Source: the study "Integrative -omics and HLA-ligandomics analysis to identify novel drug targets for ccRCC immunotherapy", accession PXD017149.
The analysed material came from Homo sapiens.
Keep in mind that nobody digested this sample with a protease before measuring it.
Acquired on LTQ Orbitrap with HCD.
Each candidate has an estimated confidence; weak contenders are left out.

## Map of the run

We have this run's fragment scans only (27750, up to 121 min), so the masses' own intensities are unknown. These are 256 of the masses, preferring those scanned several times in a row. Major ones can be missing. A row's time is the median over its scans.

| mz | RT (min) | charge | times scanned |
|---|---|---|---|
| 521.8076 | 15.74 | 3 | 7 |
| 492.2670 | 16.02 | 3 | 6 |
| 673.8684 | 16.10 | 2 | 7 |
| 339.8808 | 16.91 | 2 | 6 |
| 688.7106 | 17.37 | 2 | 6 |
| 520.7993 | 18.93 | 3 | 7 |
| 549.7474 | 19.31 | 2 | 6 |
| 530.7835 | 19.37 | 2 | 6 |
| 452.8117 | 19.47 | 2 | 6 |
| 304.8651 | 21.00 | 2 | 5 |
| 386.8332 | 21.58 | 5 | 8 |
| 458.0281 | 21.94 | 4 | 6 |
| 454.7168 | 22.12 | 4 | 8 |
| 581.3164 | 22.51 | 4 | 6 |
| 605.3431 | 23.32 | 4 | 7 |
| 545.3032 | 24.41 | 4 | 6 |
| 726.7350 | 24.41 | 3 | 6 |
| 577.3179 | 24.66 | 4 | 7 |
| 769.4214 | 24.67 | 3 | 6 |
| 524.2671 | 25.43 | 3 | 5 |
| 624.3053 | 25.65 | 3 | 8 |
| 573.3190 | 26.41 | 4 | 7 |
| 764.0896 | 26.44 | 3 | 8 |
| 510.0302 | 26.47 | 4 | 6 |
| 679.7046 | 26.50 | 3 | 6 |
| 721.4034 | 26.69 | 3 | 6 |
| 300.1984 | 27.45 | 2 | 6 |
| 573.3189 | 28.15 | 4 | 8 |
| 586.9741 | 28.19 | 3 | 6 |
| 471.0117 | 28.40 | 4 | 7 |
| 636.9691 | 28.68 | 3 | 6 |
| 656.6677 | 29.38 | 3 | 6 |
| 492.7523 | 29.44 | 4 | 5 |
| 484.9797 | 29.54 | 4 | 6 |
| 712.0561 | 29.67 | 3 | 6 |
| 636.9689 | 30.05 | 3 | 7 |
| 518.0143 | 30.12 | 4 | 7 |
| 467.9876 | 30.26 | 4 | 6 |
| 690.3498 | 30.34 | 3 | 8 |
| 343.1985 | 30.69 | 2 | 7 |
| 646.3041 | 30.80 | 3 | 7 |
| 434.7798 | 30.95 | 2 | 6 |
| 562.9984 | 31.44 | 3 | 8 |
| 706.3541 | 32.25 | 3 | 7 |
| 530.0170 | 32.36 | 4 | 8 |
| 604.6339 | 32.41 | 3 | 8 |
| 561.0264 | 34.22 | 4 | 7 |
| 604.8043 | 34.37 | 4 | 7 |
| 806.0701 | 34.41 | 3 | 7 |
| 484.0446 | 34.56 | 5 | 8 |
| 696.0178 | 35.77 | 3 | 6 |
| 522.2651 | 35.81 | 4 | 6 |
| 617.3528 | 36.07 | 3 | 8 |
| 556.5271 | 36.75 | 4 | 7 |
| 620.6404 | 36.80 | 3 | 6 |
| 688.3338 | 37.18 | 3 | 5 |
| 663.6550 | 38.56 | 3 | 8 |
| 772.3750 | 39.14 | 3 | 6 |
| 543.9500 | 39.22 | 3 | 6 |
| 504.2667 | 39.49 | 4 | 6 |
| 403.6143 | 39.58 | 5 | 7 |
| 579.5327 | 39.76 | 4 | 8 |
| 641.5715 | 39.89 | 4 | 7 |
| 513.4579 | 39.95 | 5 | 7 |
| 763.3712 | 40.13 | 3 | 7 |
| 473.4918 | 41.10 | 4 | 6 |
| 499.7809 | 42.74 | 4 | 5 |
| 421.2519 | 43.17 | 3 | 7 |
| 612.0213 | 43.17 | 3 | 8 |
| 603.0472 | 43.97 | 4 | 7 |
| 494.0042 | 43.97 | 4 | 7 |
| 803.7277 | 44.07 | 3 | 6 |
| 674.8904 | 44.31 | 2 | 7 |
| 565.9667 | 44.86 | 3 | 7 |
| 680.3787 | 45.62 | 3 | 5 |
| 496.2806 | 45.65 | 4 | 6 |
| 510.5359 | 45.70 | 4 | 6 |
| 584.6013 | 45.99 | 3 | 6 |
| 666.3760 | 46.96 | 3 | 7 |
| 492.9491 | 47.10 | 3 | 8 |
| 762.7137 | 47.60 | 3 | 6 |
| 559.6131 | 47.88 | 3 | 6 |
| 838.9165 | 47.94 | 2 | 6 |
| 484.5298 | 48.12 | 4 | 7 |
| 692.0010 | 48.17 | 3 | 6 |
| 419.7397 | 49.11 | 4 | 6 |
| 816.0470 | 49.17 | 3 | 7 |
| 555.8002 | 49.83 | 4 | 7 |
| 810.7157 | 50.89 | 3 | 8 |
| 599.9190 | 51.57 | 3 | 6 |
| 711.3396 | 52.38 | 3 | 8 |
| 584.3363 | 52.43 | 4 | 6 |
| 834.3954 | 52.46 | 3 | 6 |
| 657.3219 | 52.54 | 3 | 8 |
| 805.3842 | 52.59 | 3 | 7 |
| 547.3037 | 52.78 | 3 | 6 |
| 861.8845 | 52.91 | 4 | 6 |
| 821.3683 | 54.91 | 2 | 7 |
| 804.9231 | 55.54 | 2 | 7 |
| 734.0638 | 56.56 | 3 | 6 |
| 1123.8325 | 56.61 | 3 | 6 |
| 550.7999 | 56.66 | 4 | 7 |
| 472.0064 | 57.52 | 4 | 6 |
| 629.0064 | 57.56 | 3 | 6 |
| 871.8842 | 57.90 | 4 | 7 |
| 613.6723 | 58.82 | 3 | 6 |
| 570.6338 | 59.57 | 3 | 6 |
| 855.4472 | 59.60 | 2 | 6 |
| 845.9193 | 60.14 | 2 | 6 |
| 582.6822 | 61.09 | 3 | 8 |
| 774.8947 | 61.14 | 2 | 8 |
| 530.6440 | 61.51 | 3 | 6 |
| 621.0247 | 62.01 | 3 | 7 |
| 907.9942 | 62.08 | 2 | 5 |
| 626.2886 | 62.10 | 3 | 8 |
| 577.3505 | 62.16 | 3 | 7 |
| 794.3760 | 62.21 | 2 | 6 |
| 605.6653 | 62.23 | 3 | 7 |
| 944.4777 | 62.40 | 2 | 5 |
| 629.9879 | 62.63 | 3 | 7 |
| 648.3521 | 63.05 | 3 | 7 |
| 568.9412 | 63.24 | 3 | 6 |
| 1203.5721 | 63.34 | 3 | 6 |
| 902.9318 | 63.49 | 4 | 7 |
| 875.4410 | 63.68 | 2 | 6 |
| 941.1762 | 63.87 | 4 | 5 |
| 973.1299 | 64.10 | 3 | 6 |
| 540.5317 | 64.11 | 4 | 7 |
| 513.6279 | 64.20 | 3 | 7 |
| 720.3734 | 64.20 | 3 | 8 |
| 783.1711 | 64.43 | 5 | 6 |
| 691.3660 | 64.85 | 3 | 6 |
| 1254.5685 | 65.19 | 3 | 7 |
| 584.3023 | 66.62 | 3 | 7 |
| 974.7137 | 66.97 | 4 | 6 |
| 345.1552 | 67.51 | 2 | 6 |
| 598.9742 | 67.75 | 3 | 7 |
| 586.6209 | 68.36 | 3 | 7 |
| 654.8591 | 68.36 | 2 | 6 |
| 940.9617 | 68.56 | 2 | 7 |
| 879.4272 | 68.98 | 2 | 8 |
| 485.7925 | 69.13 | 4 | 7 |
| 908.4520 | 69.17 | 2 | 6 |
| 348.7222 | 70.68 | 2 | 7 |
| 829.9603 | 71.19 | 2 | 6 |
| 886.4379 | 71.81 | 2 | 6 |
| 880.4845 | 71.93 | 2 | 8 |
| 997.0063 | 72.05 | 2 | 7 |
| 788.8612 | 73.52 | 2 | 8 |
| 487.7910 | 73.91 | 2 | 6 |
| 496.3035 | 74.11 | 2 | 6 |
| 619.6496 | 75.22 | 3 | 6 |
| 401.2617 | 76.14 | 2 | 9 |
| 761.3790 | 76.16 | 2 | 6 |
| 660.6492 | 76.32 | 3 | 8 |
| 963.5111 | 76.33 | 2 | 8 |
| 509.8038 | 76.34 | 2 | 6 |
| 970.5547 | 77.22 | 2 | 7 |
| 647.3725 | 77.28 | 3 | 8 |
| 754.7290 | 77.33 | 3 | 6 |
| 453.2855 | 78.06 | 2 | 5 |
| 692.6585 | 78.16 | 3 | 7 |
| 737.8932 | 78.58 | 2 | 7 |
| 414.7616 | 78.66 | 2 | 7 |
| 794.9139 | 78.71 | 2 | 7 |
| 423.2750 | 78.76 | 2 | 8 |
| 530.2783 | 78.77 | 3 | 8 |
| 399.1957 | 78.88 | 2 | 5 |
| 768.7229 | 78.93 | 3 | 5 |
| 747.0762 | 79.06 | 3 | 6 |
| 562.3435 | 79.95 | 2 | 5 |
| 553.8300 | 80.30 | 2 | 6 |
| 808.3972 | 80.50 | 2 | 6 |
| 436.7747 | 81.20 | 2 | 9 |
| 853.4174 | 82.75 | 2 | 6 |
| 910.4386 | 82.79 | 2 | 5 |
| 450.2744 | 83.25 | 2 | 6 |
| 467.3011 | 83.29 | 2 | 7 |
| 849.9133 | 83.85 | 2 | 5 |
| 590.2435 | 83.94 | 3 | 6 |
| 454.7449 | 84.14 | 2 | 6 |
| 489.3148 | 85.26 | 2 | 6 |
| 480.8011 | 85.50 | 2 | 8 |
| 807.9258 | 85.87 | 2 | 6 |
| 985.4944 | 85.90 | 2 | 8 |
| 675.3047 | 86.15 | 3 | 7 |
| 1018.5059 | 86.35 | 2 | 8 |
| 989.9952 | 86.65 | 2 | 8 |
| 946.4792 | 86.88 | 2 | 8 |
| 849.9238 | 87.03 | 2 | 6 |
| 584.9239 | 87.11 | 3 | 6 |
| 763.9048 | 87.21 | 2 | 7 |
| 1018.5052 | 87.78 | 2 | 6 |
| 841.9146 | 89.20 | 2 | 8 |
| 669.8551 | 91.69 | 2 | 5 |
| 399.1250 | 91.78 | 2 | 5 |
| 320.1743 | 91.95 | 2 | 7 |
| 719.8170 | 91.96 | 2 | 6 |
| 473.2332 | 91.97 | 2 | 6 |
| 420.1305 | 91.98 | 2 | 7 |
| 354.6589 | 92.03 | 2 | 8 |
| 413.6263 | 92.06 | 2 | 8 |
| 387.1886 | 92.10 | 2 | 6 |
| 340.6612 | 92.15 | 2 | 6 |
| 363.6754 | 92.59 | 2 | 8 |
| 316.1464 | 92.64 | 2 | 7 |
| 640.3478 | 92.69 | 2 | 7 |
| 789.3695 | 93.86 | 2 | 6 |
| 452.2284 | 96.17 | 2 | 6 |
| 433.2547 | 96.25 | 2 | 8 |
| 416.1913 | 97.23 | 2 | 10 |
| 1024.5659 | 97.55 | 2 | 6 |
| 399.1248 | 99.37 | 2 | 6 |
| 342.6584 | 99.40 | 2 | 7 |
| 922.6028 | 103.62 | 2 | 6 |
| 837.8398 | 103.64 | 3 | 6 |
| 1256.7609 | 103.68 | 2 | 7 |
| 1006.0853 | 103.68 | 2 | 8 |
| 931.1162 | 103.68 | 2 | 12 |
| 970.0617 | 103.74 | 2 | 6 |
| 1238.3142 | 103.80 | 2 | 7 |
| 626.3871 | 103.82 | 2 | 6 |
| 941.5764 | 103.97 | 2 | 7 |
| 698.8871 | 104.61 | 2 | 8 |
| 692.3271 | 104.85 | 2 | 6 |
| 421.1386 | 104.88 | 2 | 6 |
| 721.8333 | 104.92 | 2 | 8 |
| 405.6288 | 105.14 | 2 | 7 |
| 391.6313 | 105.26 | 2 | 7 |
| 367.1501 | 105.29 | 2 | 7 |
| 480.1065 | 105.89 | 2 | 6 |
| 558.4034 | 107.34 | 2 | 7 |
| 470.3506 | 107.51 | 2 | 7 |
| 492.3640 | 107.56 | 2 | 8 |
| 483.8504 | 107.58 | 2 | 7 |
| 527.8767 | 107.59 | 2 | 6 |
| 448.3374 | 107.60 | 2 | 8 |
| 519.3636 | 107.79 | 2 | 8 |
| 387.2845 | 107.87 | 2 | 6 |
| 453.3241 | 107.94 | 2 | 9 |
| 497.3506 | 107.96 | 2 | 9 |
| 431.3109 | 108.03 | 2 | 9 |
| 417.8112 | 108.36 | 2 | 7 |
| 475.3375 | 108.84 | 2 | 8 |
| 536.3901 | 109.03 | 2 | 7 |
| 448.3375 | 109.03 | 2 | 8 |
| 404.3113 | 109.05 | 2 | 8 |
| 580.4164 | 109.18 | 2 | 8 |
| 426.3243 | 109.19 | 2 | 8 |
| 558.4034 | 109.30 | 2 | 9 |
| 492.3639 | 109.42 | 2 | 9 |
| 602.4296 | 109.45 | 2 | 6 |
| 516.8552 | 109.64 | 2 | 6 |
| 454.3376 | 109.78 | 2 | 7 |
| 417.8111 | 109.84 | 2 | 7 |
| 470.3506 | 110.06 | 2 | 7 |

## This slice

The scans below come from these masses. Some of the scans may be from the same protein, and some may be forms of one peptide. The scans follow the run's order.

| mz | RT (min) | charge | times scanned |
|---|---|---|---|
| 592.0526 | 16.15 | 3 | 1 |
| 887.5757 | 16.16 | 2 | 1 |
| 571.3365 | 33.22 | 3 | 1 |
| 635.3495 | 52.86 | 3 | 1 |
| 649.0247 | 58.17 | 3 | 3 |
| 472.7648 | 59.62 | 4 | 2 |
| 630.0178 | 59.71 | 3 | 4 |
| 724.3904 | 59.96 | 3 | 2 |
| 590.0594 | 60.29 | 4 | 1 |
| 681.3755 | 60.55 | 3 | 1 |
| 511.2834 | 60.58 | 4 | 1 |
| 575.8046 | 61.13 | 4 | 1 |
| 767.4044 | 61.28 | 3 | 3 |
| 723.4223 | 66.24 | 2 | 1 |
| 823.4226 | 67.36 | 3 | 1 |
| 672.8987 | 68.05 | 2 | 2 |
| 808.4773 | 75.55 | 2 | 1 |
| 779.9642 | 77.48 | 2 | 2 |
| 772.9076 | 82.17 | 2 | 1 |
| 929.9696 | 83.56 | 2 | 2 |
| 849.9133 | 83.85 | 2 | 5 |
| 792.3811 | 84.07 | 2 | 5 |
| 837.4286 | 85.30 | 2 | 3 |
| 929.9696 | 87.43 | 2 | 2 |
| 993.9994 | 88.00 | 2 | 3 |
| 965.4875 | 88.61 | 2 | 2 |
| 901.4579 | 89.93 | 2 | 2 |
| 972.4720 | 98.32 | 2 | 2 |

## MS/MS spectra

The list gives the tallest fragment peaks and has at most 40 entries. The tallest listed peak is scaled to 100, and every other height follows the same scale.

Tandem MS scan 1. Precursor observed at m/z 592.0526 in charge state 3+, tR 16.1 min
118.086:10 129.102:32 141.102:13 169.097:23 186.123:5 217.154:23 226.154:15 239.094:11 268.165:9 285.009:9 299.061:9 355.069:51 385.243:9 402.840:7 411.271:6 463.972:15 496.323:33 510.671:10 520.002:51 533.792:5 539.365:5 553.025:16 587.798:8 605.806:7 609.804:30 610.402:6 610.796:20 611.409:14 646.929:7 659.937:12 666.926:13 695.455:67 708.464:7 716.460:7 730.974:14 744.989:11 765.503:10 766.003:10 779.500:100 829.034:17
Top hit: PKGKKAKGKKVAPAPAVV
Confidence: firm, 99%
Source protein: Large ribosomal subunit protein eL8 (RPL7A, P62424)
Peak labels: 118.086 [y1], 217.154 [y2], 226.154 [b2], 268.165 [internal VAP], 385.243 [y4], 411.271 [b4], 539.365 [b5], 610.402 [b6], 611.409 [b12²⁺], 659.937 [b13²⁺], 695.455 [b14²⁺], 779.500 [b16²⁺], 829.034 [b17²⁺]

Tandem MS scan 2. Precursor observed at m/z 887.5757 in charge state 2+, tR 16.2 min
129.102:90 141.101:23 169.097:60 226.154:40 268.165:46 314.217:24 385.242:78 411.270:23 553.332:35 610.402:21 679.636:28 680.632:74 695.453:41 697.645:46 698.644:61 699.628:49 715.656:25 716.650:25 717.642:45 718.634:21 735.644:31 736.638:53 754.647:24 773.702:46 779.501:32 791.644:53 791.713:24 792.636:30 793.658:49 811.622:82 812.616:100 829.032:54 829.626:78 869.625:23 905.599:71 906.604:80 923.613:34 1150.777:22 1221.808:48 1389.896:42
Same neutral mass as scan 1, in a different charge state and at about the same time. The peaks in common include scan 1's b2, b4, b6, b14²⁺, b16²⁺, b17²⁺ and y4.
Top hit: PKGKKAKGKKVAPAPAVV
Confidence: firm, 99%
Source protein: Large ribosomal subunit protein eL8 (RPL7A, P62424)
Peak labels: 226.154 [b2], 268.165 [internal VAP], 314.217 [internal KGK], 385.242 [y4], 411.270 [b4], 553.332 [y6], 610.402 [b6], 695.453 [b14²⁺], 779.501 [b16²⁺], 829.032 [b17²⁺], 905.599 [b9-H2O], 906.604 [b9-H2O iso1], 923.613 [b9], 1150.777 [b11], 1221.808 [b12], 1389.896 [b14]

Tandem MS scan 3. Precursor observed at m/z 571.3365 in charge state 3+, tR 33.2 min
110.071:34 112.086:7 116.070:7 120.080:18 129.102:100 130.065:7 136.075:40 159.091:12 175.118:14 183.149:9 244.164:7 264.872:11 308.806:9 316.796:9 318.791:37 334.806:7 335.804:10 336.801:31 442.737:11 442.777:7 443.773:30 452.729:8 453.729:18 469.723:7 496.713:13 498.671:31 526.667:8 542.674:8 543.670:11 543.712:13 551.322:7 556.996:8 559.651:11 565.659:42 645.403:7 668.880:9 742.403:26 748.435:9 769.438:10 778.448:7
Top hit: AQREAIRELTGKLAR
Confidence: tentative, 60%
Next best: other (tentative, 40%)
Source protein: Neuronal pentraxin-2 (NPTX2, P47972), if the peptide is right
Peak labels: 112.086 [imm(R-NH3)], 175.118 [y1], 565.659 [precursor-NH3³⁺], 645.403 [y6], 668.880 [b12-NH3²⁺], 748.435 [y13-NH3²⁺], 769.438 [b14²⁺]

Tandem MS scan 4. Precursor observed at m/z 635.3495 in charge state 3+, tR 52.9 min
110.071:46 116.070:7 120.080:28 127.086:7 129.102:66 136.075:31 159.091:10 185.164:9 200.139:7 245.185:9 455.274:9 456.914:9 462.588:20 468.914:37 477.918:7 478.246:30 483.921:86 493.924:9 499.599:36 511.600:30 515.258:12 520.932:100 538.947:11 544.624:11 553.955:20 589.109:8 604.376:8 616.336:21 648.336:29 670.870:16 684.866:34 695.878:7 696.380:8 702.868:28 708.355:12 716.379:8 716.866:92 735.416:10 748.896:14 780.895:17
Top hit: ERPRLWVM[Oxidation]PNHQVLL
Confidence: good, 90%
Source protein: Proline-rich acidic protein 1 (PRAP1, Q96NZ9)
Peak labels: 110.071 [imm(H)], 159.091 [imm(W)], 245.185 [y2], 648.336 [b10²⁺], 708.355 [b11-NH3²⁺], 716.866 [b11²⁺], 780.895 [b12²⁺]

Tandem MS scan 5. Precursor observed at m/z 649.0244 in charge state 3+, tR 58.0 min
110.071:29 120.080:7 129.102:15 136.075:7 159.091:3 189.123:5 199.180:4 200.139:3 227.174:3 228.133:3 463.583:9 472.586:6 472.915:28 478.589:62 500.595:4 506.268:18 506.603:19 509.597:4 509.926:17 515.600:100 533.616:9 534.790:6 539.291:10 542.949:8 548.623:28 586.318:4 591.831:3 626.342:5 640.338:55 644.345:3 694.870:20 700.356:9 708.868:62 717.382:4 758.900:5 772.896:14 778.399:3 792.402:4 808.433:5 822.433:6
Top hit: ERPRLWVMPNHQVLLG
Confidence: good, 90%
Source protein: Proline-rich acidic protein 1 (PRAP1, Q96NZ9)
Peak labels: 110.071 [imm(H)], 159.091 [imm(W)], 189.123 [y2], 534.790 [b8²⁺], 640.338 [b10²⁺], 700.356 [b11-NH3²⁺], 708.868 [b11²⁺], 772.896 [b12²⁺], 822.433 [b13²⁺]

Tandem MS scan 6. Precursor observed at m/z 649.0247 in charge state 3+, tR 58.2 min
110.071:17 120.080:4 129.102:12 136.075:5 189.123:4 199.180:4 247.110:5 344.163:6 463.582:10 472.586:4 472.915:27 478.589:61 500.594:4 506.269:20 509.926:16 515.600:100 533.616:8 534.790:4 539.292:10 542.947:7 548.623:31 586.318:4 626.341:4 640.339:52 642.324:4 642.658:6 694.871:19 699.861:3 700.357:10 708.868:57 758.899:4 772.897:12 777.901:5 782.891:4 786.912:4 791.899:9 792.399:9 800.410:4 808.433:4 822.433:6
Same precursor as scan 5 and at about the same time. Recurring here: that scan's b8²⁺, b10²⁺, b11²⁺, b12²⁺, b13²⁺ and y2.
Top hit: ERPRLWVMPNHQVLLG
Confidence: good, 90%
Source protein: Proline-rich acidic protein 1 (PRAP1, Q96NZ9)
Peak labels: 110.071 [imm(H)], 189.123 [y2], 534.790 [b8²⁺], 640.339 [b10²⁺], 699.861 [b11-H2O²⁺], 700.357 [b11-NH3²⁺], 708.868 [b11²⁺], 772.897 [b12²⁺], 822.433 [b13²⁺]

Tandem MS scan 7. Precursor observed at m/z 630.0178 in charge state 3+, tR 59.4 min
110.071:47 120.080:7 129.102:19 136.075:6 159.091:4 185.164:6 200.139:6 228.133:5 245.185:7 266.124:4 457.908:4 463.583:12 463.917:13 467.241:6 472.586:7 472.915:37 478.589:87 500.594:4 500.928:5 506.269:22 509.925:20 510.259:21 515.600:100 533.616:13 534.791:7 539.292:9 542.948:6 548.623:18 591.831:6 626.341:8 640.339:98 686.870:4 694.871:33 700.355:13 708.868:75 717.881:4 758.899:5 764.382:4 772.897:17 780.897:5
Compared with scan 4, this peptide measures about 16.00 Da lighter. Shared peaks include that scan's y2. Shifted by that mass, divided by the ion's charge: that scan's b10²⁺ to 640.339, b11²⁺ to 708.868, b12²⁺ to 772.897.
Top hit: ERPRLWVMPNHQVLL
Confidence: good, 90%
Source protein: Proline-rich acidic protein 1 (PRAP1, Q96NZ9)
Peak labels: 110.071 [imm(H)], 159.091 [imm(W)], 245.185 [y2], 534.791 [b8²⁺], 640.339 [b10²⁺], 700.355 [b11-NH3²⁺], 708.868 [b11²⁺], 764.382 [b12-NH3²⁺], 772.897 [b12²⁺]

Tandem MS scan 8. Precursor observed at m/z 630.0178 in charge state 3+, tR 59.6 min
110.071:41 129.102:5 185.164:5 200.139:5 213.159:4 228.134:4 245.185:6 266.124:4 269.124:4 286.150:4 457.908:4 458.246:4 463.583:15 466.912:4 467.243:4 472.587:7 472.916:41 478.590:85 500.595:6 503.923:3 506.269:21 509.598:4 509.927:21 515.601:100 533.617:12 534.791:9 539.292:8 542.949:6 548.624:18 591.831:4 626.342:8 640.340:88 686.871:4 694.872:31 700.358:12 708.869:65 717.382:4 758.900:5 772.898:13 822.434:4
The same precursor as scan 7 and at about the same time. Recurring here: scan 7's b8²⁺, b10²⁺, b11²⁺, b12²⁺ and y2.
Top hit: ERPRLWVMPNHQVLL
Confidence: good, 90%
Source protein: Proline-rich acidic protein 1 (PRAP1, Q96NZ9)
Peak labels: 110.071 [imm(H)], 245.185 [y2], 269.124 [b2-NH3], 286.150 [b2], 534.791 [b8²⁺], 640.340 [b10²⁺], 700.358 [b11-NH3²⁺], 708.869 [b11²⁺], 772.898 [b12²⁺], 822.434 [b13²⁺]

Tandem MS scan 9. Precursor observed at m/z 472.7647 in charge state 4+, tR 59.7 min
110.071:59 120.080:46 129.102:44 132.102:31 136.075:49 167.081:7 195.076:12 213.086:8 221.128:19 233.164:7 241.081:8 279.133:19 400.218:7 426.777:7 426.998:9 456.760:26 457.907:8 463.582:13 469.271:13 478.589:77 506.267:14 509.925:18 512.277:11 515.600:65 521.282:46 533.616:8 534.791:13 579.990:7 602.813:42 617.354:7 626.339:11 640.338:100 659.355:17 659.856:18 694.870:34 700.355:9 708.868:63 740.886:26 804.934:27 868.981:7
The same neutral mass as scan 7, in a different charge state and at about the same time. The peaks in common include scan 7's b8²⁺, b10²⁺ and b11²⁺.
Top hit: ERPRLWVMPNHQVLL
Confidence: good, 90%
Source protein: Proline-rich acidic protein 1 (PRAP1, Q96NZ9)
Peak labels: 110.071 [imm(H)], 132.102 [y1], 469.271 [b7²⁺], 515.600 [b12³⁺], 534.791 [b8²⁺], 640.338 [b10²⁺], 700.355 [b11-NH3²⁺], 708.868 [b11²⁺]

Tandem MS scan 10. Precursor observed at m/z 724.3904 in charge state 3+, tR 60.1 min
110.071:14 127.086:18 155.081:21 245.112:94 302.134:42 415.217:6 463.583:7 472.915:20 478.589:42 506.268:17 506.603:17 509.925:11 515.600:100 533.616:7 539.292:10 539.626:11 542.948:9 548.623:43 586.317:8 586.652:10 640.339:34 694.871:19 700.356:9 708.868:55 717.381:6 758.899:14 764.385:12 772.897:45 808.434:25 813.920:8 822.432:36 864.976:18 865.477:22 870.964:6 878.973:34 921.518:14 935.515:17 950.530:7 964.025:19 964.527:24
Relative to scan 6, this peptide measures about 226.10 Da heavier. Recurring here: scan 6's b10²⁺, b11²⁺, b12²⁺ and b13²⁺. Moved by the same mass: that scan's y2 to 415.217 (y4 here).
Top hit: ERPRLWVMPNHQVLLGPE
Confidence: good, 90%
Source protein: Proline-rich acidic protein 1 (PRAP1, Q96NZ9)
Peak labels: 110.071 [imm(H)], 127.086 [internal GP-CO], 155.081 [internal GP], 245.112 [y2], 302.134 [y3], 415.217 [y4], 640.339 [b10²⁺], 700.356 [b11-NH3²⁺], 708.868 [b11²⁺], 764.385 [b12-NH3²⁺], 772.897 [b12²⁺], 813.920 [b13-NH3²⁺], 822.432 [b13²⁺], 878.973 [b14²⁺], 935.515 [b15²⁺], 964.025 [b16²⁺], 964.527 [b16²⁺ iso1]

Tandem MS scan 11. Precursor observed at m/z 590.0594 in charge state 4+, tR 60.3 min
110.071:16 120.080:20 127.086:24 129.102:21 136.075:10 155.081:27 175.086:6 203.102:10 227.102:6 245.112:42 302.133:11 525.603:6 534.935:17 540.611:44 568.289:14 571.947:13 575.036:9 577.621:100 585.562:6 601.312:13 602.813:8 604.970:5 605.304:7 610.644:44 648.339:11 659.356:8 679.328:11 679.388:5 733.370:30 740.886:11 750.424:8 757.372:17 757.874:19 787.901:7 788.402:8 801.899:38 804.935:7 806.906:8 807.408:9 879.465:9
Against scan 10, the neutral mass is about 186.06 Da heavier. The peaks in common include scan 10's y2 and y3. Shifted by that mass, divided by the ion's charge: scan 10's b10²⁺ to 733.370 (b12²⁺ here), b11²⁺ to 801.899 (b13²⁺ here).
Top hit: GEERPRLWVMPNHQVLLGPE
Confidence: good, 90%
Source protein: Proline-rich acidic protein 1 (PRAP1, Q96NZ9)
Peak labels: 110.071 [imm(H)], 127.086 [internal GP-CO], 155.081 [internal GP], 227.102 [y2-H2O], 245.112 [y2], 302.133 [y3], 534.935 [b13³⁺], 577.621 [b14³⁺], 610.644 [b15³⁺], 648.339 [b16³⁺], 733.370 [b12²⁺], 801.899 [b13²⁺]

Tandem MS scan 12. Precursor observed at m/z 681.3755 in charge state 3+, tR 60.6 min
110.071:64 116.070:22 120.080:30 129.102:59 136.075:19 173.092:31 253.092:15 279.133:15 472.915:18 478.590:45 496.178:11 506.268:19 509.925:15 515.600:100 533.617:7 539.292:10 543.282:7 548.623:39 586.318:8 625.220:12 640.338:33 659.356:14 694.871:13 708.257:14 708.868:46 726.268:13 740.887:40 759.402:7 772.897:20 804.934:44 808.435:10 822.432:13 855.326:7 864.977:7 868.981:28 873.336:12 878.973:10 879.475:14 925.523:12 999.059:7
Compared with scan 6, the neutral mass is about 97.05 Da heavier. The peaks in common include scan 6's b10²⁺, b11²⁺, b12²⁺ and b13²⁺.
Top hit: ERPRLWVMPNHQVLLGP
Confidence: good, 90%
Source protein: Proline-rich acidic protein 1 (PRAP1, Q96NZ9)
Peak labels: 110.071 [imm(H)], 116.070 [y1], 173.092 [y2], 640.338 [b10²⁺], 708.868 [b11²⁺], 772.897 [b12²⁺], 822.432 [b13²⁺], 878.973 [b14²⁺], 879.475 [b14²⁺ iso1]
Further peaks fit a co-eluting peptide: HDNEETFLKKYLYEIARRHPY (4+, m/z 681.35): 253.092 [b2], 279.133 [y2], 496.178 [b4], 625.220 [b5], 726.268 [b6], 873.336 [b7]

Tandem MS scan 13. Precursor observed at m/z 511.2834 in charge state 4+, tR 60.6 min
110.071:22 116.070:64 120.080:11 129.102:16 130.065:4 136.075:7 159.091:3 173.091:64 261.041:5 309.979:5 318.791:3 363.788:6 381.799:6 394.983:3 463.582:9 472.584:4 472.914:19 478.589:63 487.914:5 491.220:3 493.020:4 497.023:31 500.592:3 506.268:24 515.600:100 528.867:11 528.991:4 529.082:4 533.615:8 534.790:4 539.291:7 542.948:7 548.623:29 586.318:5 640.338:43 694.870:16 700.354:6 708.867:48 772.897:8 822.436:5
The same neutral mass as scan 12, in a different charge state and at about the same time. Recurring here: scan 12's b10²⁺, b11²⁺, b12²⁺, b13²⁺, y1 and y2.
Top hit: ERPRLWVMPNHQVLLGP
Confidence: firm, 99%
Source protein: Proline-rich acidic protein 1 (PRAP1, Q96NZ9)
Peak labels: 110.071 [imm(H)], 116.070 [y1], 159.091 [imm(W)], 173.091 [y2], 472.914 [b11³⁺], 515.600 [b12³⁺], 534.790 [b8²⁺], 548.623 [b13³⁺], 586.318 [b14³⁺], 640.338 [b10²⁺], 700.354 [b11-NH3²⁺], 708.867 [b11²⁺], 772.897 [b12²⁺], 822.436 [b13²⁺]

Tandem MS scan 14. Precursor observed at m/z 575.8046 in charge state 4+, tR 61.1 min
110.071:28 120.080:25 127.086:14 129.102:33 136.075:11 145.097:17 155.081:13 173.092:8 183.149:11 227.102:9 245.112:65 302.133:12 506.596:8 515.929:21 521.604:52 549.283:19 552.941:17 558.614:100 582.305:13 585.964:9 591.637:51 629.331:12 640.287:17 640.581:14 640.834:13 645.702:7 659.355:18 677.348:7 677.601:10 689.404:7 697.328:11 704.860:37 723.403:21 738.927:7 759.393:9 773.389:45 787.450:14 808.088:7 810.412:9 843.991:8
Compared with scan 11, the neutral mass is about 57.02 Da lighter. Shared peaks include scan 11's y2 and y3. Shifted by that mass, divided by the ion's charge: scan 11's b12²⁺ to 704.860 (b11²⁺ here), b13²⁺ to 773.389 (b12²⁺ here), b13³⁺ to 515.929 (b12³⁺ here), b14³⁺ to 558.614 (b13³⁺ here), b15³⁺ to 591.637 (b14³⁺ here).
Top hit: EERPRLWVMPNHQVLLGPE
Confidence: good, 90%
Source protein: Proline-rich acidic protein 1 (PRAP1, Q96NZ9)
Peak labels: 110.071 [imm(H)], 127.086 [internal GP-CO], 155.081 [internal GP], 227.102 [y2-H2O], 245.112 [y2], 302.133 [y3], 515.929 [b12³⁺], 558.614 [b13³⁺], 591.637 [b14³⁺], 629.331 [b15³⁺], 704.860 [b11²⁺], 773.389 [b12²⁺]

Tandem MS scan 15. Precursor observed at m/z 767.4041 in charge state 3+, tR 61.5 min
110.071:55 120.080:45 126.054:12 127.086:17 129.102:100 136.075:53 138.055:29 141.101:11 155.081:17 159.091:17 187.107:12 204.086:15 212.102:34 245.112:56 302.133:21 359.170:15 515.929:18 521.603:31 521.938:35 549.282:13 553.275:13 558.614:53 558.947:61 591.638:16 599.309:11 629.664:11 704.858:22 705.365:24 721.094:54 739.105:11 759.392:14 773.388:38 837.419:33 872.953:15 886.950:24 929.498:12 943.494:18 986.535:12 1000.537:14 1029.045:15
Same neutral mass as scan 14, at another charge and at about the same time. The peaks in common include scan 14's b11²⁺, b12²⁺, y2 and y3.
Top hit: EERPRLWVMPNHQVLLGPE
Confidence: good, 90%
Source protein: Proline-rich acidic protein 1 (PRAP1, Q96NZ9)
Peak labels: 110.071 [imm(H)], 159.091 [imm(W)], 245.112 [y2], 302.133 [y3], 599.309 [b9²⁺], 704.858 [b11²⁺], 705.365 [b11²⁺ iso1], 773.388 [b12²⁺], 837.419 [b13²⁺], 886.950 [b14²⁺], 943.494 [b15²⁺]

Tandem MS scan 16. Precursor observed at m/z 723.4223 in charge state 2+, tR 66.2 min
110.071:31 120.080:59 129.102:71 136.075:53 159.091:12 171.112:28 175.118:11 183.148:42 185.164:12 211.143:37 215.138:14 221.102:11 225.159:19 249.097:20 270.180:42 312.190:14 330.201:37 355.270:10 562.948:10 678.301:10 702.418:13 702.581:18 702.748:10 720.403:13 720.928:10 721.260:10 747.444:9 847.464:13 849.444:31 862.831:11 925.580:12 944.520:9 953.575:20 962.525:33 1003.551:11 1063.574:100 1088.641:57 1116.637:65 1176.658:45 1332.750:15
Top hit: IGVITIERAYPLT
Confidence: firm, 99%
Source protein: Sodium-dependent phosphate transport protein 2B (SLC34A2, O95436)
Peak labels: 136.075 [imm(Y)], 171.112 [b2], 183.148 [internal PL-CO], 211.143 [internal PL], 215.138 [y2-H2O], 270.180 [b3], 312.190 [y3-H2O], 330.201 [y3], 720.403 [y6], 849.444 [y7], 925.580 [a9], 944.520 [y8-H2O], 953.575 [b9], 962.525 [y8], 1063.574 [y9], 1088.641 [a10], 1116.637 [b10], 1176.658 [y10], 1332.750 [y12]

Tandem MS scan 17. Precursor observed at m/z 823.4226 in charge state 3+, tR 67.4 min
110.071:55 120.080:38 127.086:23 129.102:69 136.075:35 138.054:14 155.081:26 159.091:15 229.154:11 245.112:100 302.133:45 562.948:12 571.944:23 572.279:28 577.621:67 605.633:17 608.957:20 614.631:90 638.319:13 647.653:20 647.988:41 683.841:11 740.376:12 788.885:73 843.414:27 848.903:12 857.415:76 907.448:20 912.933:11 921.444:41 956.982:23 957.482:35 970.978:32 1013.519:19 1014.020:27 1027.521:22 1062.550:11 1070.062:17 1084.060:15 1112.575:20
Relative to scan 11, the neutral mass is about 111.04 Da heavier. Recurring here: that scan's y2 and y3. Moved by the same mass, divided by the ion's charge: scan 11's b12²⁺ to 788.885 (b13²⁺ here), b13²⁺ to 857.415 (b14²⁺ here).
Top hit: [Gln->pyro-Glu]-QGEERPRLWVMPNHQVLLGPE
Confidence: good, 90%
Source protein: Proline-rich acidic protein 1 (PRAP1, Q96NZ9)
Peak labels: 110.071 [imm(H)], 127.086 [internal GP-CO], 155.081 [internal GP], 159.091 [imm(W)], 245.112 [y2], 302.133 [y3], 788.885 [b13²⁺], 848.903 [b14-NH3²⁺], 857.415 [b14²⁺], 912.933 [b15-NH3²⁺], 921.444 [b15²⁺], 970.978 [b16²⁺], 1027.521 [b17²⁺], 1084.060 [b18²⁺], 1112.575 [b19²⁺]

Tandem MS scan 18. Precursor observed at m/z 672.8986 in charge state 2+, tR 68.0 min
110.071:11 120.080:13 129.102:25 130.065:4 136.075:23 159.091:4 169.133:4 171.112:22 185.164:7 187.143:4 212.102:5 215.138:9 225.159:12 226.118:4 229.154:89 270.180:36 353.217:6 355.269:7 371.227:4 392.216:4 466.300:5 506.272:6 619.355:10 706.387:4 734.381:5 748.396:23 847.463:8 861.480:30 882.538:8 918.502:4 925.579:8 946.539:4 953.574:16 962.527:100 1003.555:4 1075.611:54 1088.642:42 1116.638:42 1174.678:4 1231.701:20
Compared with scan 16, the neutral mass is about 101.05 Da lighter. Recurring here: that scan's b2, b3, b9 and b10. Shifted by that mass: scan 16's y3 to 229.154 (y2 here), y6 to 619.355 (y5 here), y7 to 748.396 (y6 here), y8 to 861.480 (y7 here), y9 to 962.527 (y8 here).
Top hit: IGVITIERAYPL
Confidence: firm, 99%
Source protein: Sodium-dependent phosphate transport protein 2B (SLC34A2, O95436)
Peak labels: 136.075 [imm(Y)], 171.112 [b2], 187.143 [internal IT-CO], 215.138 [internal IT], 229.154 [y2], 270.180 [b3], 371.227 [internal GVIT], 392.216 [y3], 466.300 [b5-H2O], 619.355 [y5], 748.396 [y6], 861.480 [y7], 882.538 [b8], 925.579 [a9], 953.574 [b9], 962.527 [y8], 1075.611 [y9], 1088.642 [a10], 1116.638 [b10], 1174.678 [y10], 1231.701 [y11]

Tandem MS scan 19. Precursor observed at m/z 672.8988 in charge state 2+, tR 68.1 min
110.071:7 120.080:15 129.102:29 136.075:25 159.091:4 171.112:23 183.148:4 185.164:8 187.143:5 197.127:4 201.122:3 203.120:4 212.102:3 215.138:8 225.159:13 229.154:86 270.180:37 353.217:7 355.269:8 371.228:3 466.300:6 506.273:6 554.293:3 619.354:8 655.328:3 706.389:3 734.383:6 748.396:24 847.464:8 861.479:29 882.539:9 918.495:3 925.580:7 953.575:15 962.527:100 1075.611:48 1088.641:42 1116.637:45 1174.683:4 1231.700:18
Same precursor as scan 18 and at about the same time. The peaks in common include scan 18's y2, y5, y6, y7, y8, y9, y10 and y11.
Top hit: IGVITIERAYPL
Confidence: firm, 99%
Source protein: Sodium-dependent phosphate transport protein 2B (SLC34A2, O95436)
Peak labels: 136.075 [imm(Y)], 171.112 [b2], 187.143 [internal IT-CO], 197.127 [internal IT-H2O], 215.138 [internal IT], 229.154 [y2], 270.180 [b3], 371.228 [internal GVIT], 466.300 [b5-H2O], 619.354 [y5], 748.396 [y6], 861.479 [y7], 882.539 [b8], 925.580 [a9], 953.575 [b9], 962.527 [y8], 1075.611 [y9], 1088.641 [a10], 1116.637 [b10], 1174.683 [y10], 1231.700 [y11]

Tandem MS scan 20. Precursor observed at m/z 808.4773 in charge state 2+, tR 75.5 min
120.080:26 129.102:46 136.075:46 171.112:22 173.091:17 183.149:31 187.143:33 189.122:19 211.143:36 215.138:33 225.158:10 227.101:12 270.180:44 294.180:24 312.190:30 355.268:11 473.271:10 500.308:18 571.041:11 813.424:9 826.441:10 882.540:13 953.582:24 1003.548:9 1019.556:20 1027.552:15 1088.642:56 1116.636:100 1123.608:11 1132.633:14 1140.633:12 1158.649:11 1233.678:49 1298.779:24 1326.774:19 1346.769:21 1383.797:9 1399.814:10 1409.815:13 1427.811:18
Relative to scan 16, the neutral mass is about 170.11 Da heavier. The peaks in common include scan 16's b2, b3, b9 and b10. Moved by the same mass: that scan's y3 to 500.308 (y5 here), y7 to 1019.556 (y9 here), y8 to 1132.633 (y10 here), y9 to 1233.678 (y11 here), y10 to 1346.769 (y12 here).
Top hit: IGVITIERAYPLTLG
Confidence: firm, 99%
Source protein: Sodium-dependent phosphate transport protein 2B (SLC34A2, O95436)
Peak labels: 136.075 [imm(Y)], 171.112 [b2], 183.149 [internal PL-CO], 187.143 [internal IT-CO], 189.122 [y2], 211.143 [internal PL], 215.138 [internal IT], 270.180 [b3], 294.180 [internal PLT-H2O], 312.190 [internal PLT], 500.308 [y5], 882.540 [b8], 953.582 [b9], 1019.556 [y9], 1088.642 [a10], 1116.636 [b10], 1132.633 [y10], 1233.678 [y11], 1298.779 [a12], 1326.774 [b12], 1346.769 [y12], 1409.815 [b13-H2O], 1427.811 [b13]

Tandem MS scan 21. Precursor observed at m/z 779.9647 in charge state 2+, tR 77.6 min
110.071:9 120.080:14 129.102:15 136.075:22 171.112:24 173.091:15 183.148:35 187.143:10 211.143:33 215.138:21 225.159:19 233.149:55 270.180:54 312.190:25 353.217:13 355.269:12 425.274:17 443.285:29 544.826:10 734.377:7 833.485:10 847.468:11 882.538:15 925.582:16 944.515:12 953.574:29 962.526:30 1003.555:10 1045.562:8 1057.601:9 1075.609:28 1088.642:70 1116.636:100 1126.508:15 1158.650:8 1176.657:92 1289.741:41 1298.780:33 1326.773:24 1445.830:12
Against scan 20, this peptide measures about 57.03 Da lighter. Shared peaks include that scan's b2, b3, b8, b9, b10 and b12. Shifted by that mass: scan 20's y5 to 443.285 (y4 here), y9 to 962.526 (y8 here), y10 to 1075.609 (y9 here), y11 to 1176.657 (y10 here), y12 to 1289.741 (y11 here).
Top hit: IGVITIERAYPLTL
Confidence: firm, 99%
Source protein: Sodium-dependent phosphate transport protein 2B (SLC34A2, O95436)
Peak labels: 136.075 [imm(Y)], 171.112 [b2], 183.148 [internal PL-CO], 211.143 [internal PL], 215.138 [y2-H2O], 233.149 [y2], 270.180 [b3], 312.190 [internal PLT], 425.274 [y4-H2O], 443.285 [y4], 833.485 [y7], 882.538 [b8], 925.582 [a9], 944.515 [y8-H2O], 953.574 [b9], 962.526 [y8], 1057.601 [y9-H2O], 1075.609 [y9], 1088.642 [a10], 1116.636 [b10], 1158.650 [y10-H2O], 1176.657 [y10], 1289.741 [y11], 1298.780 [a12], 1326.773 [b12], 1445.830 [y13]

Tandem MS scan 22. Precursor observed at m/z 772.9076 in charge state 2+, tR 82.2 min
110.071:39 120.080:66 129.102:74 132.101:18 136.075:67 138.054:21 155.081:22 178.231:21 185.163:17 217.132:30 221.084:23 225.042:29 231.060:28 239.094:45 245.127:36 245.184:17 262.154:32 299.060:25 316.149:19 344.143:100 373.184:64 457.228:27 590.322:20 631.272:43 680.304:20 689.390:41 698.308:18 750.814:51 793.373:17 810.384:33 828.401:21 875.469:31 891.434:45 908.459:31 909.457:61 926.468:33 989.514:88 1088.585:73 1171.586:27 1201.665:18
Top hit: DDIIVNWVNRTLS
Confidence: firm, 99%
Source protein: Plastin-3 (PLS3, P13797)
Peak labels: 231.060 [b2], 316.149 [a3], 344.143 [b3], 457.228 [b4], 590.322 [y5], 689.390 [y6], 875.469 [y7], 989.514 [y8], 1088.585 [y9], 1201.665 [y10]

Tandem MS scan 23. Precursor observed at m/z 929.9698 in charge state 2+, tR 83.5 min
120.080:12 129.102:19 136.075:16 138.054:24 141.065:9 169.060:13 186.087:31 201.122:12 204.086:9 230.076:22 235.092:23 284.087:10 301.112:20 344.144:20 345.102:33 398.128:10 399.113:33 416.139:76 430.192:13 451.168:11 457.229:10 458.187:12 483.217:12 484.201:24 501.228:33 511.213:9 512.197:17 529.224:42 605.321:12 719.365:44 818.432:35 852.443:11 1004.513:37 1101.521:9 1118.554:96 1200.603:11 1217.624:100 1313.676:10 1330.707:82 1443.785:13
Top hit: ANDDIIVNWVNRTLSE
Confidence: firm, 99%
Source protein: Plastin-3 (PLS3, P13797)
Peak labels: 169.060 [b2-NH3], 186.087 [b2], 201.122 [internal LS], 230.076 [internal ND], 235.092 [y2], 284.087 [b3-NH3], 301.112 [b3], 344.144 [internal DDI], 345.102 [internal NDD], 398.128 [b4-H2O], 399.113 [b4-NH3], 416.139 [b4], 457.229 [internal DDII], 458.187 [internal NDDI], 501.228 [a5], 511.213 [b5-H2O], 512.197 [b5-NH3], 529.224 [b5], 605.321 [y5], 719.365 [y6], 818.432 [y7], 1004.513 [y8], 1101.521 [y9-NH3], 1118.554 [y9], 1200.603 [y10-NH3], 1217.624 [y10], 1313.676 [y11-NH3], 1330.707 [y11], 1443.785 [y12]

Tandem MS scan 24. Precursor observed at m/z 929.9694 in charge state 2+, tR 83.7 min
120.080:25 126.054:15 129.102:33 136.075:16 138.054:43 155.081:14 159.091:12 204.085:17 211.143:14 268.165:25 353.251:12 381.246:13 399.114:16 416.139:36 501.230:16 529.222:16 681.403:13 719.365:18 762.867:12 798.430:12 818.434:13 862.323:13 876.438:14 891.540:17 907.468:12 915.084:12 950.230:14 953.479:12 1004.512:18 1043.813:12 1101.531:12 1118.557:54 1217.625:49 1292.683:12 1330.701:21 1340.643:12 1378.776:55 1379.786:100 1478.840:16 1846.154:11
The same precursor as scan 23 and at about the same time. Shared peaks include scan 23's b4, b5, y6, y7, y8, y9, y10 and y11.
Top hit: ANDDIIVNWVNRTLSE
Confidence: good, 90%
Source protein: Plastin-3 (PLS3, P13797)
Peak labels: 159.091 [imm(W)], 399.114 [b4-NH3], 416.139 [b4], 501.230 [a5], 529.222 [b5], 719.365 [y6], 818.434 [y7], 1004.512 [y8], 1101.531 [y9-NH3], 1118.557 [y9], 1217.625 [y10], 1330.701 [y11]

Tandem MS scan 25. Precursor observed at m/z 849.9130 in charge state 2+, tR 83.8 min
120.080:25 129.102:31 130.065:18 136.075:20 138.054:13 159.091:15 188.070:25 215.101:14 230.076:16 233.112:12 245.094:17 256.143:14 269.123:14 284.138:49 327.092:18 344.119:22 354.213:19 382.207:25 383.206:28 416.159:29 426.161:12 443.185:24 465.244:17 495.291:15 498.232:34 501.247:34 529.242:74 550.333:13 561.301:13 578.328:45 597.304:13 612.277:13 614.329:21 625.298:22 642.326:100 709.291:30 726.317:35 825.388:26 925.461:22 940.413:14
Top hit: M[Oxidation]PGNIIPWVDNNVDV
Confidence: good, 85%
Next best: other (speculative, 15%)
Source protein: Neuronal pentraxin-2 (NPTX2, P47972)
Peak labels: 159.091 [imm(W)], 215.101 [y2-H2O], 233.112 [y2], 245.094 [b2], 269.123 [internal PGN], 344.119 [internal DNN], 382.207 [internal PGNI], 383.206 [internal PWV], 416.159 [b4], 443.185 [internal VDNN], 465.244 [b5-CH4SO], 495.291 [internal PGNII], 498.232 [internal PWVD], 501.247 [a5], 529.242 [b5], 578.328 [b6-CH4SO], 612.277 [internal PWVDN], 614.329 [a6], 625.298 [b6-NH3], 642.326 [b6], 726.317 [internal PWVDNN], 925.461 [b8]

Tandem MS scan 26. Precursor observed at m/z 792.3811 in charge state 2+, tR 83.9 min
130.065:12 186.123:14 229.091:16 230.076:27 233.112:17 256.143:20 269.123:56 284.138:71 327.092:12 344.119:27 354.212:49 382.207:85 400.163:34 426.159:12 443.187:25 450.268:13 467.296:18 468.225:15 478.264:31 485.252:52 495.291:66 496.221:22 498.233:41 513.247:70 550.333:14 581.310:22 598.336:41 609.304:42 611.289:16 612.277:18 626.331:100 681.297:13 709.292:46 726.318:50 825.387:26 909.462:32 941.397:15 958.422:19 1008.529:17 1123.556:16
Top hit: MPGNIIPWVDNNVD
Confidence: firm, 99%
Source protein: Neuronal pentraxin-2 (NPTX2, P47972)
Peak labels: 233.112 [y2], 269.123 [internal PGN], 344.119 [internal DNN], 382.207 [internal PGNI], 400.163 [b4], 443.187 [y4-H2O], 485.252 [a5], 495.291 [internal PGNII], 496.221 [b5-NH3], 498.233 [internal PWVD], 513.247 [b5], 598.336 [a6], 609.304 [b6-NH3], 612.277 [internal PWVDN], 626.331 [b6], 726.318 [internal PWVDNN], 909.462 [b8], 941.397 [y8-NH3], 958.422 [y8], 1008.529 [b9], 1123.556 [b10]

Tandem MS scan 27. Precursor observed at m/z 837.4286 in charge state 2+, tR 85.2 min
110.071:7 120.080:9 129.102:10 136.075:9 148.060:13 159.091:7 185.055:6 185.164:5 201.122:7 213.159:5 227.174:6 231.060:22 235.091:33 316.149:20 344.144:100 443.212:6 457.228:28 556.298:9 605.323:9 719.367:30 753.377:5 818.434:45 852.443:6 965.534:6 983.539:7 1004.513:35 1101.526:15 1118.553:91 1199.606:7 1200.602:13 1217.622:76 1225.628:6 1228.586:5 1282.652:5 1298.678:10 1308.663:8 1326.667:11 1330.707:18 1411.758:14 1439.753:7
Compared with scan 22, the neutral mass is about 129.04 Da heavier. Recurring here: that scan's b2, b3 and b4. Moved by the same mass: scan 22's y5 to 719.367 (y6 here), y6 to 818.434 (y7 here), y7 to 1004.513 (y8 here), y8 to 1118.553 (y9 here), y9 to 1217.622 (y10 here).
Top hit: DDIIVNWVNRTLSE
Confidence: firm, 99%
Source protein: Plastin-3 (PLS3, P13797)
Peak labels: 148.060 [y1], 159.091 [imm(W)], 185.164 [internal IV-CO], 201.122 [internal LS], 213.159 [internal IV], 227.174 [internal II], 231.060 [b2], 235.091 [y2], 316.149 [a3], 344.144 [b3], 457.228 [b4], 556.298 [b5], 605.323 [y5], 719.367 [y6], 818.434 [y7], 1004.513 [y8], 1101.526 [y9-NH3], 1118.553 [y9], 1199.606 [y10-H2O], 1200.602 [y10-NH3], 1217.622 [y10], 1225.628 [b10], 1298.678 [a11], 1308.663 [b11-H2O], 1326.667 [b11], 1330.707 [y11], 1411.758 [a12], 1439.753 [b12]

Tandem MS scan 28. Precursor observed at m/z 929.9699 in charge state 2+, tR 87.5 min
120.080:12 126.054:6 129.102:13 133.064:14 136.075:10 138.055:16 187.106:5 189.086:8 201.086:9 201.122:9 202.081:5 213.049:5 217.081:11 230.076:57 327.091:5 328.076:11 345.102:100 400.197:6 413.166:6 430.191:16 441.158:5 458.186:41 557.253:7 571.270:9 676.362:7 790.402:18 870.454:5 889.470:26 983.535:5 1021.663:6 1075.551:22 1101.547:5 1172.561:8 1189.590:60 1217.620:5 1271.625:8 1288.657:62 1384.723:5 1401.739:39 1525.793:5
Top hit: NDDIIVNWVNRTLSEA
Confidence: firm, 99%
Source protein: Plastin-3 (PLS3, P13797)
Peak labels: 189.086 [internal SE-CO], 201.086 [y2-H2O], 201.122 [internal LS], 202.081 [a2], 213.049 [b2-NH3], 217.081 [internal SE], 230.076 [b2], 327.091 [b3-H2O], 328.076 [b3-NH3], 345.102 [b3], 400.197 [internal VNW], 430.191 [a4], 441.158 [b4-NH3], 458.186 [b4], 571.270 [b5], 676.362 [y6], 790.402 [y7], 889.470 [y8], 1075.551 [y9], 1172.561 [y10-NH3], 1189.590 [y10], 1271.625 [y11-NH3], 1288.657 [y11], 1384.723 [y12-NH3], 1401.739 [y12]

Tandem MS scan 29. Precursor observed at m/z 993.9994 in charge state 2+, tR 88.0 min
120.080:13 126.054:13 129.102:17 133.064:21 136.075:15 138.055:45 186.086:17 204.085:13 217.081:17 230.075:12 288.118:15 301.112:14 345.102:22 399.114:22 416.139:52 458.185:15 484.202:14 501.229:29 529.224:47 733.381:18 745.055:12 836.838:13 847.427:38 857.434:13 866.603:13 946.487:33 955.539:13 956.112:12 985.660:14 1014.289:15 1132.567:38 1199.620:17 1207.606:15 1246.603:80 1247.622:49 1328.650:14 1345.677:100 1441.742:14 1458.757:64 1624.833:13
Against scan 23, the neutral mass is about 128.06 Da heavier. Recurring here: scan 23's b2, b3, b4 and b5. Shifted by that mass: scan 23's y5 to 733.381 (y7 here), y6 to 847.427 (y8 here), y7 to 946.487 (y9 here), y8 to 1132.567 (y10 here), y9 to 1246.603 (y11 here).
Top hit: ANDDIIVNWVNRTLSEAG
Confidence: firm, 99%
Source protein: Plastin-3 (PLS3, P13797)
Peak labels: 186.086 [b2], 217.081 [internal SE], 230.075 [internal ND], 288.118 [internal SEA], 301.112 [b3], 345.102 [internal NDD], 399.114 [b4-NH3], 416.139 [b4], 458.185 [internal NDDI], 501.229 [a5], 529.224 [b5], 733.381 [y7], 847.427 [y8], 946.487 [y9], 1132.567 [y10], 1246.603 [y11], 1328.650 [y12-NH3], 1345.677 [y12], 1441.742 [y13-NH3], 1458.757 [y13], 1624.833 [b14]

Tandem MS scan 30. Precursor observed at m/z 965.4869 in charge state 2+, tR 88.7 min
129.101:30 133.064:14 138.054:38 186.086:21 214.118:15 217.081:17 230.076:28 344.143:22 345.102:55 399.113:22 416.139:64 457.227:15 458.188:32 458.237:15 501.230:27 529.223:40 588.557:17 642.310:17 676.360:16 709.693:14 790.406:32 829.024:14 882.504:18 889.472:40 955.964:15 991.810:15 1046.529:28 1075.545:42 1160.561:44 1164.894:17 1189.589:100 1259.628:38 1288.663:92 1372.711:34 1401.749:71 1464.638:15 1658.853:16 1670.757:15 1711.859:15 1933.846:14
Compared with scan 29, the neutral mass is about 57.03 Da lighter. Recurring here: that scan's b2, b4 and b5. Shifted by that mass: that scan's y7 to 676.360 (y6 here), y8 to 790.406 (y7 here), y9 to 889.472 (y8 here), y10 to 1075.545 (y9 here), y11 to 1189.589 (y10 here).
Top hit: ANDDIIVNWVNRTLSEA
Confidence: firm, 99%
Source protein: Plastin-3 (PLS3, P13797)
Peak labels: 186.086 [b2], 214.118 [internal VN], 217.081 [internal SE], 230.076 [internal ND], 344.143 [internal DDI], 345.102 [internal NDD], 399.113 [b4-NH3], 416.139 [b4], 457.227 [internal DDII], 458.188 [internal NDDI], 501.230 [a5], 529.223 [b5], 642.310 [b6], 676.360 [y6], 790.406 [y7], 889.472 [y8], 1075.545 [y9], 1189.589 [y10], 1288.663 [y11], 1401.749 [y12], 1711.859 [b15]

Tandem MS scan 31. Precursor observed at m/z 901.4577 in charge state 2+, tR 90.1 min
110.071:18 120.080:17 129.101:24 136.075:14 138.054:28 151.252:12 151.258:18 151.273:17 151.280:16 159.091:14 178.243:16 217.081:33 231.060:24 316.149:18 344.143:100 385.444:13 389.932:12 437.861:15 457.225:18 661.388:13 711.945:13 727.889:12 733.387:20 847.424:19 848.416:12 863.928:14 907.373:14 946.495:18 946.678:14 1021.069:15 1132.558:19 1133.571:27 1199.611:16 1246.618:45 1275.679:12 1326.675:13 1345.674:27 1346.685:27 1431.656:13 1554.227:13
Relative to scan 27, this peptide measures about 128.06 Da heavier. The peaks in common include that scan's b2, b3, b4 and b11. Moved by the same mass: that scan's y5 to 733.387 (y7 here), y6 to 847.424 (y8 here), y7 to 946.495 (y9 here), y8 to 1132.558 (y10 here), y9 to 1246.618 (y11 here).
Top hit: DDIIVNWVNRTLSEAG
Confidence: firm, 99%
Source protein: Plastin-3 (PLS3, P13797)
Peak labels: 159.091 [imm(W)], 217.081 [internal SE], 231.060 [b2], 316.149 [a3], 344.143 [b3], 457.225 [b4], 733.387 [y7], 847.424 [y8], 863.928 [b15²⁺], 946.495 [y9], 1132.558 [y10], 1133.571 [y10 iso1], 1246.618 [y11], 1326.675 [b11], 1345.674 [y12], 1346.685 [y12 iso1]

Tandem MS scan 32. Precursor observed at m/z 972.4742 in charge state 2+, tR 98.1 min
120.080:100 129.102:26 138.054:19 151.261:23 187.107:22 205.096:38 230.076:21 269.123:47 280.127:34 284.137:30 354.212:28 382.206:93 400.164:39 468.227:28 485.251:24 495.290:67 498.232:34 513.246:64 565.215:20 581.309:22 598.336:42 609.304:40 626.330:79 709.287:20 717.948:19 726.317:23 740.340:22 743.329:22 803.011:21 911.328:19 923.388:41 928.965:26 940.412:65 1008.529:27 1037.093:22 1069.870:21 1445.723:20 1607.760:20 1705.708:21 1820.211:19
Relative to scan 26, the neutral mass is about 360.19 Da heavier. Shared peaks include that scan's b4, b5, b6 and b9.
Top hit: MPGNIIPWVDNNVDVFGG
Confidence: good, 90%
Source protein: Neuronal pentraxin-2 (NPTX2, P47972)
Peak labels: 120.080 [imm(F)], 269.123 [internal PGN], 280.127 [y3], 382.206 [internal PGNI], 400.164 [b4], 485.251 [a5], 495.290 [internal PGNII], 498.232 [internal PWVD], 513.246 [b5], 598.336 [a6], 609.304 [b6-NH3], 626.330 [b6], 726.317 [internal PWVDNN], 1008.529 [b9]

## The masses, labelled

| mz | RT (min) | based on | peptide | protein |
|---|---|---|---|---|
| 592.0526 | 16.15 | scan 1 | PKGKKAKGKKVAPAPAVV | RPL7A |
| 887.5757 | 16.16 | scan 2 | PKGKKAKGKKVAPAPAVV | RPL7A |
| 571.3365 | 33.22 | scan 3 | AQREAIRELTGKLAR (uncertain) | NPTX2, if the peptide is right |
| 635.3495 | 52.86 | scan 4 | ERPRLWVM[Oxidation]PNHQVLL | PRAP1 |
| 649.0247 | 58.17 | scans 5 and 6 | ERPRLWVMPNHQVLLG | PRAP1 |
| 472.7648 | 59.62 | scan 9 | ERPRLWVMPNHQVLL | PRAP1 |
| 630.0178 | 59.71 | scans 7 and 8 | ERPRLWVMPNHQVLL | PRAP1 |
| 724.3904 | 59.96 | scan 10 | ERPRLWVMPNHQVLLGPE | PRAP1 |
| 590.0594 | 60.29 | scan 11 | GEERPRLWVMPNHQVLLGPE | PRAP1 |
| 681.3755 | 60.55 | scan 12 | ERPRLWVMPNHQVLLGP | PRAP1 |
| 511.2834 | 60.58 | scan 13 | ERPRLWVMPNHQVLLGP | PRAP1 |
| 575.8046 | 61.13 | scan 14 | EERPRLWVMPNHQVLLGPE | PRAP1 |
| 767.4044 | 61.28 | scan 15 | EERPRLWVMPNHQVLLGPE | PRAP1 |
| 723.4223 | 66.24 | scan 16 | IGVITIERAYPLT | SLC34A2 |
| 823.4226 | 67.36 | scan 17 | [Gln->pyro-Glu]-QGEERPRLWVMPNHQVLLGPE | PRAP1 |
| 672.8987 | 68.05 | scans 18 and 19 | IGVITIERAYPL | SLC34A2 |
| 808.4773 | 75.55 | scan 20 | IGVITIERAYPLTLG | SLC34A2 |
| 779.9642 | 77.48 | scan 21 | IGVITIERAYPLTL | SLC34A2 |
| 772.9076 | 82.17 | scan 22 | DDIIVNWVNRTLS | PLS3 |
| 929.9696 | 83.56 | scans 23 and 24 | ANDDIIVNWVNRTLSE | PLS3 |
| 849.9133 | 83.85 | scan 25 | M[Oxidation]PGNIIPWVDNNVDV | NPTX2 |
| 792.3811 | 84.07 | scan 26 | MPGNIIPWVDNNVD | NPTX2 |
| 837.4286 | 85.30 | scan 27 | DDIIVNWVNRTLSE | PLS3 |
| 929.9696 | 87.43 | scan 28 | NDDIIVNWVNRTLSEA | PLS3 |
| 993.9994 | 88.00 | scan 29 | ANDDIIVNWVNRTLSEAG | PLS3 |
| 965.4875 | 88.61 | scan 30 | ANDDIIVNWVNRTLSEA | PLS3 |
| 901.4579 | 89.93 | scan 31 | DDIIVNWVNRTLSEAG | PLS3 |
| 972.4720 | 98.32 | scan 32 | MPGNIIPWVDNNVDVFGG | NPTX2 |

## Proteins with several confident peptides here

- Scans 4, 5, 6, 7, 8, 9, 10, 11, 12, 13, 14, 15 and 17: 7 peptides of Proline-rich acidic protein 1 (PRAP1, Q96NZ9). These scans cover residues 121-141 of its 151 residues.
- Scans 16, 18, 19, 20 and 21: 4 peptides of Sodium-dependent phosphate transport protein 2B (SLC34A2, O95436). These scans cover residues 446-460 of its 690 residues.
- Scans 22, 23, 24, 27, 28, 29, 30 and 31: 7 peptides of Plastin-3 (PLS3, P13797). These scans cover residues 519-536 of its 630 residues.
- Scans 25, 26 and 32: 3 peptides of Neuronal pentraxin-2 (NPTX2, P47972). These scans cover residues 398-415 of its 431 residues. Scan 3 may belong here too.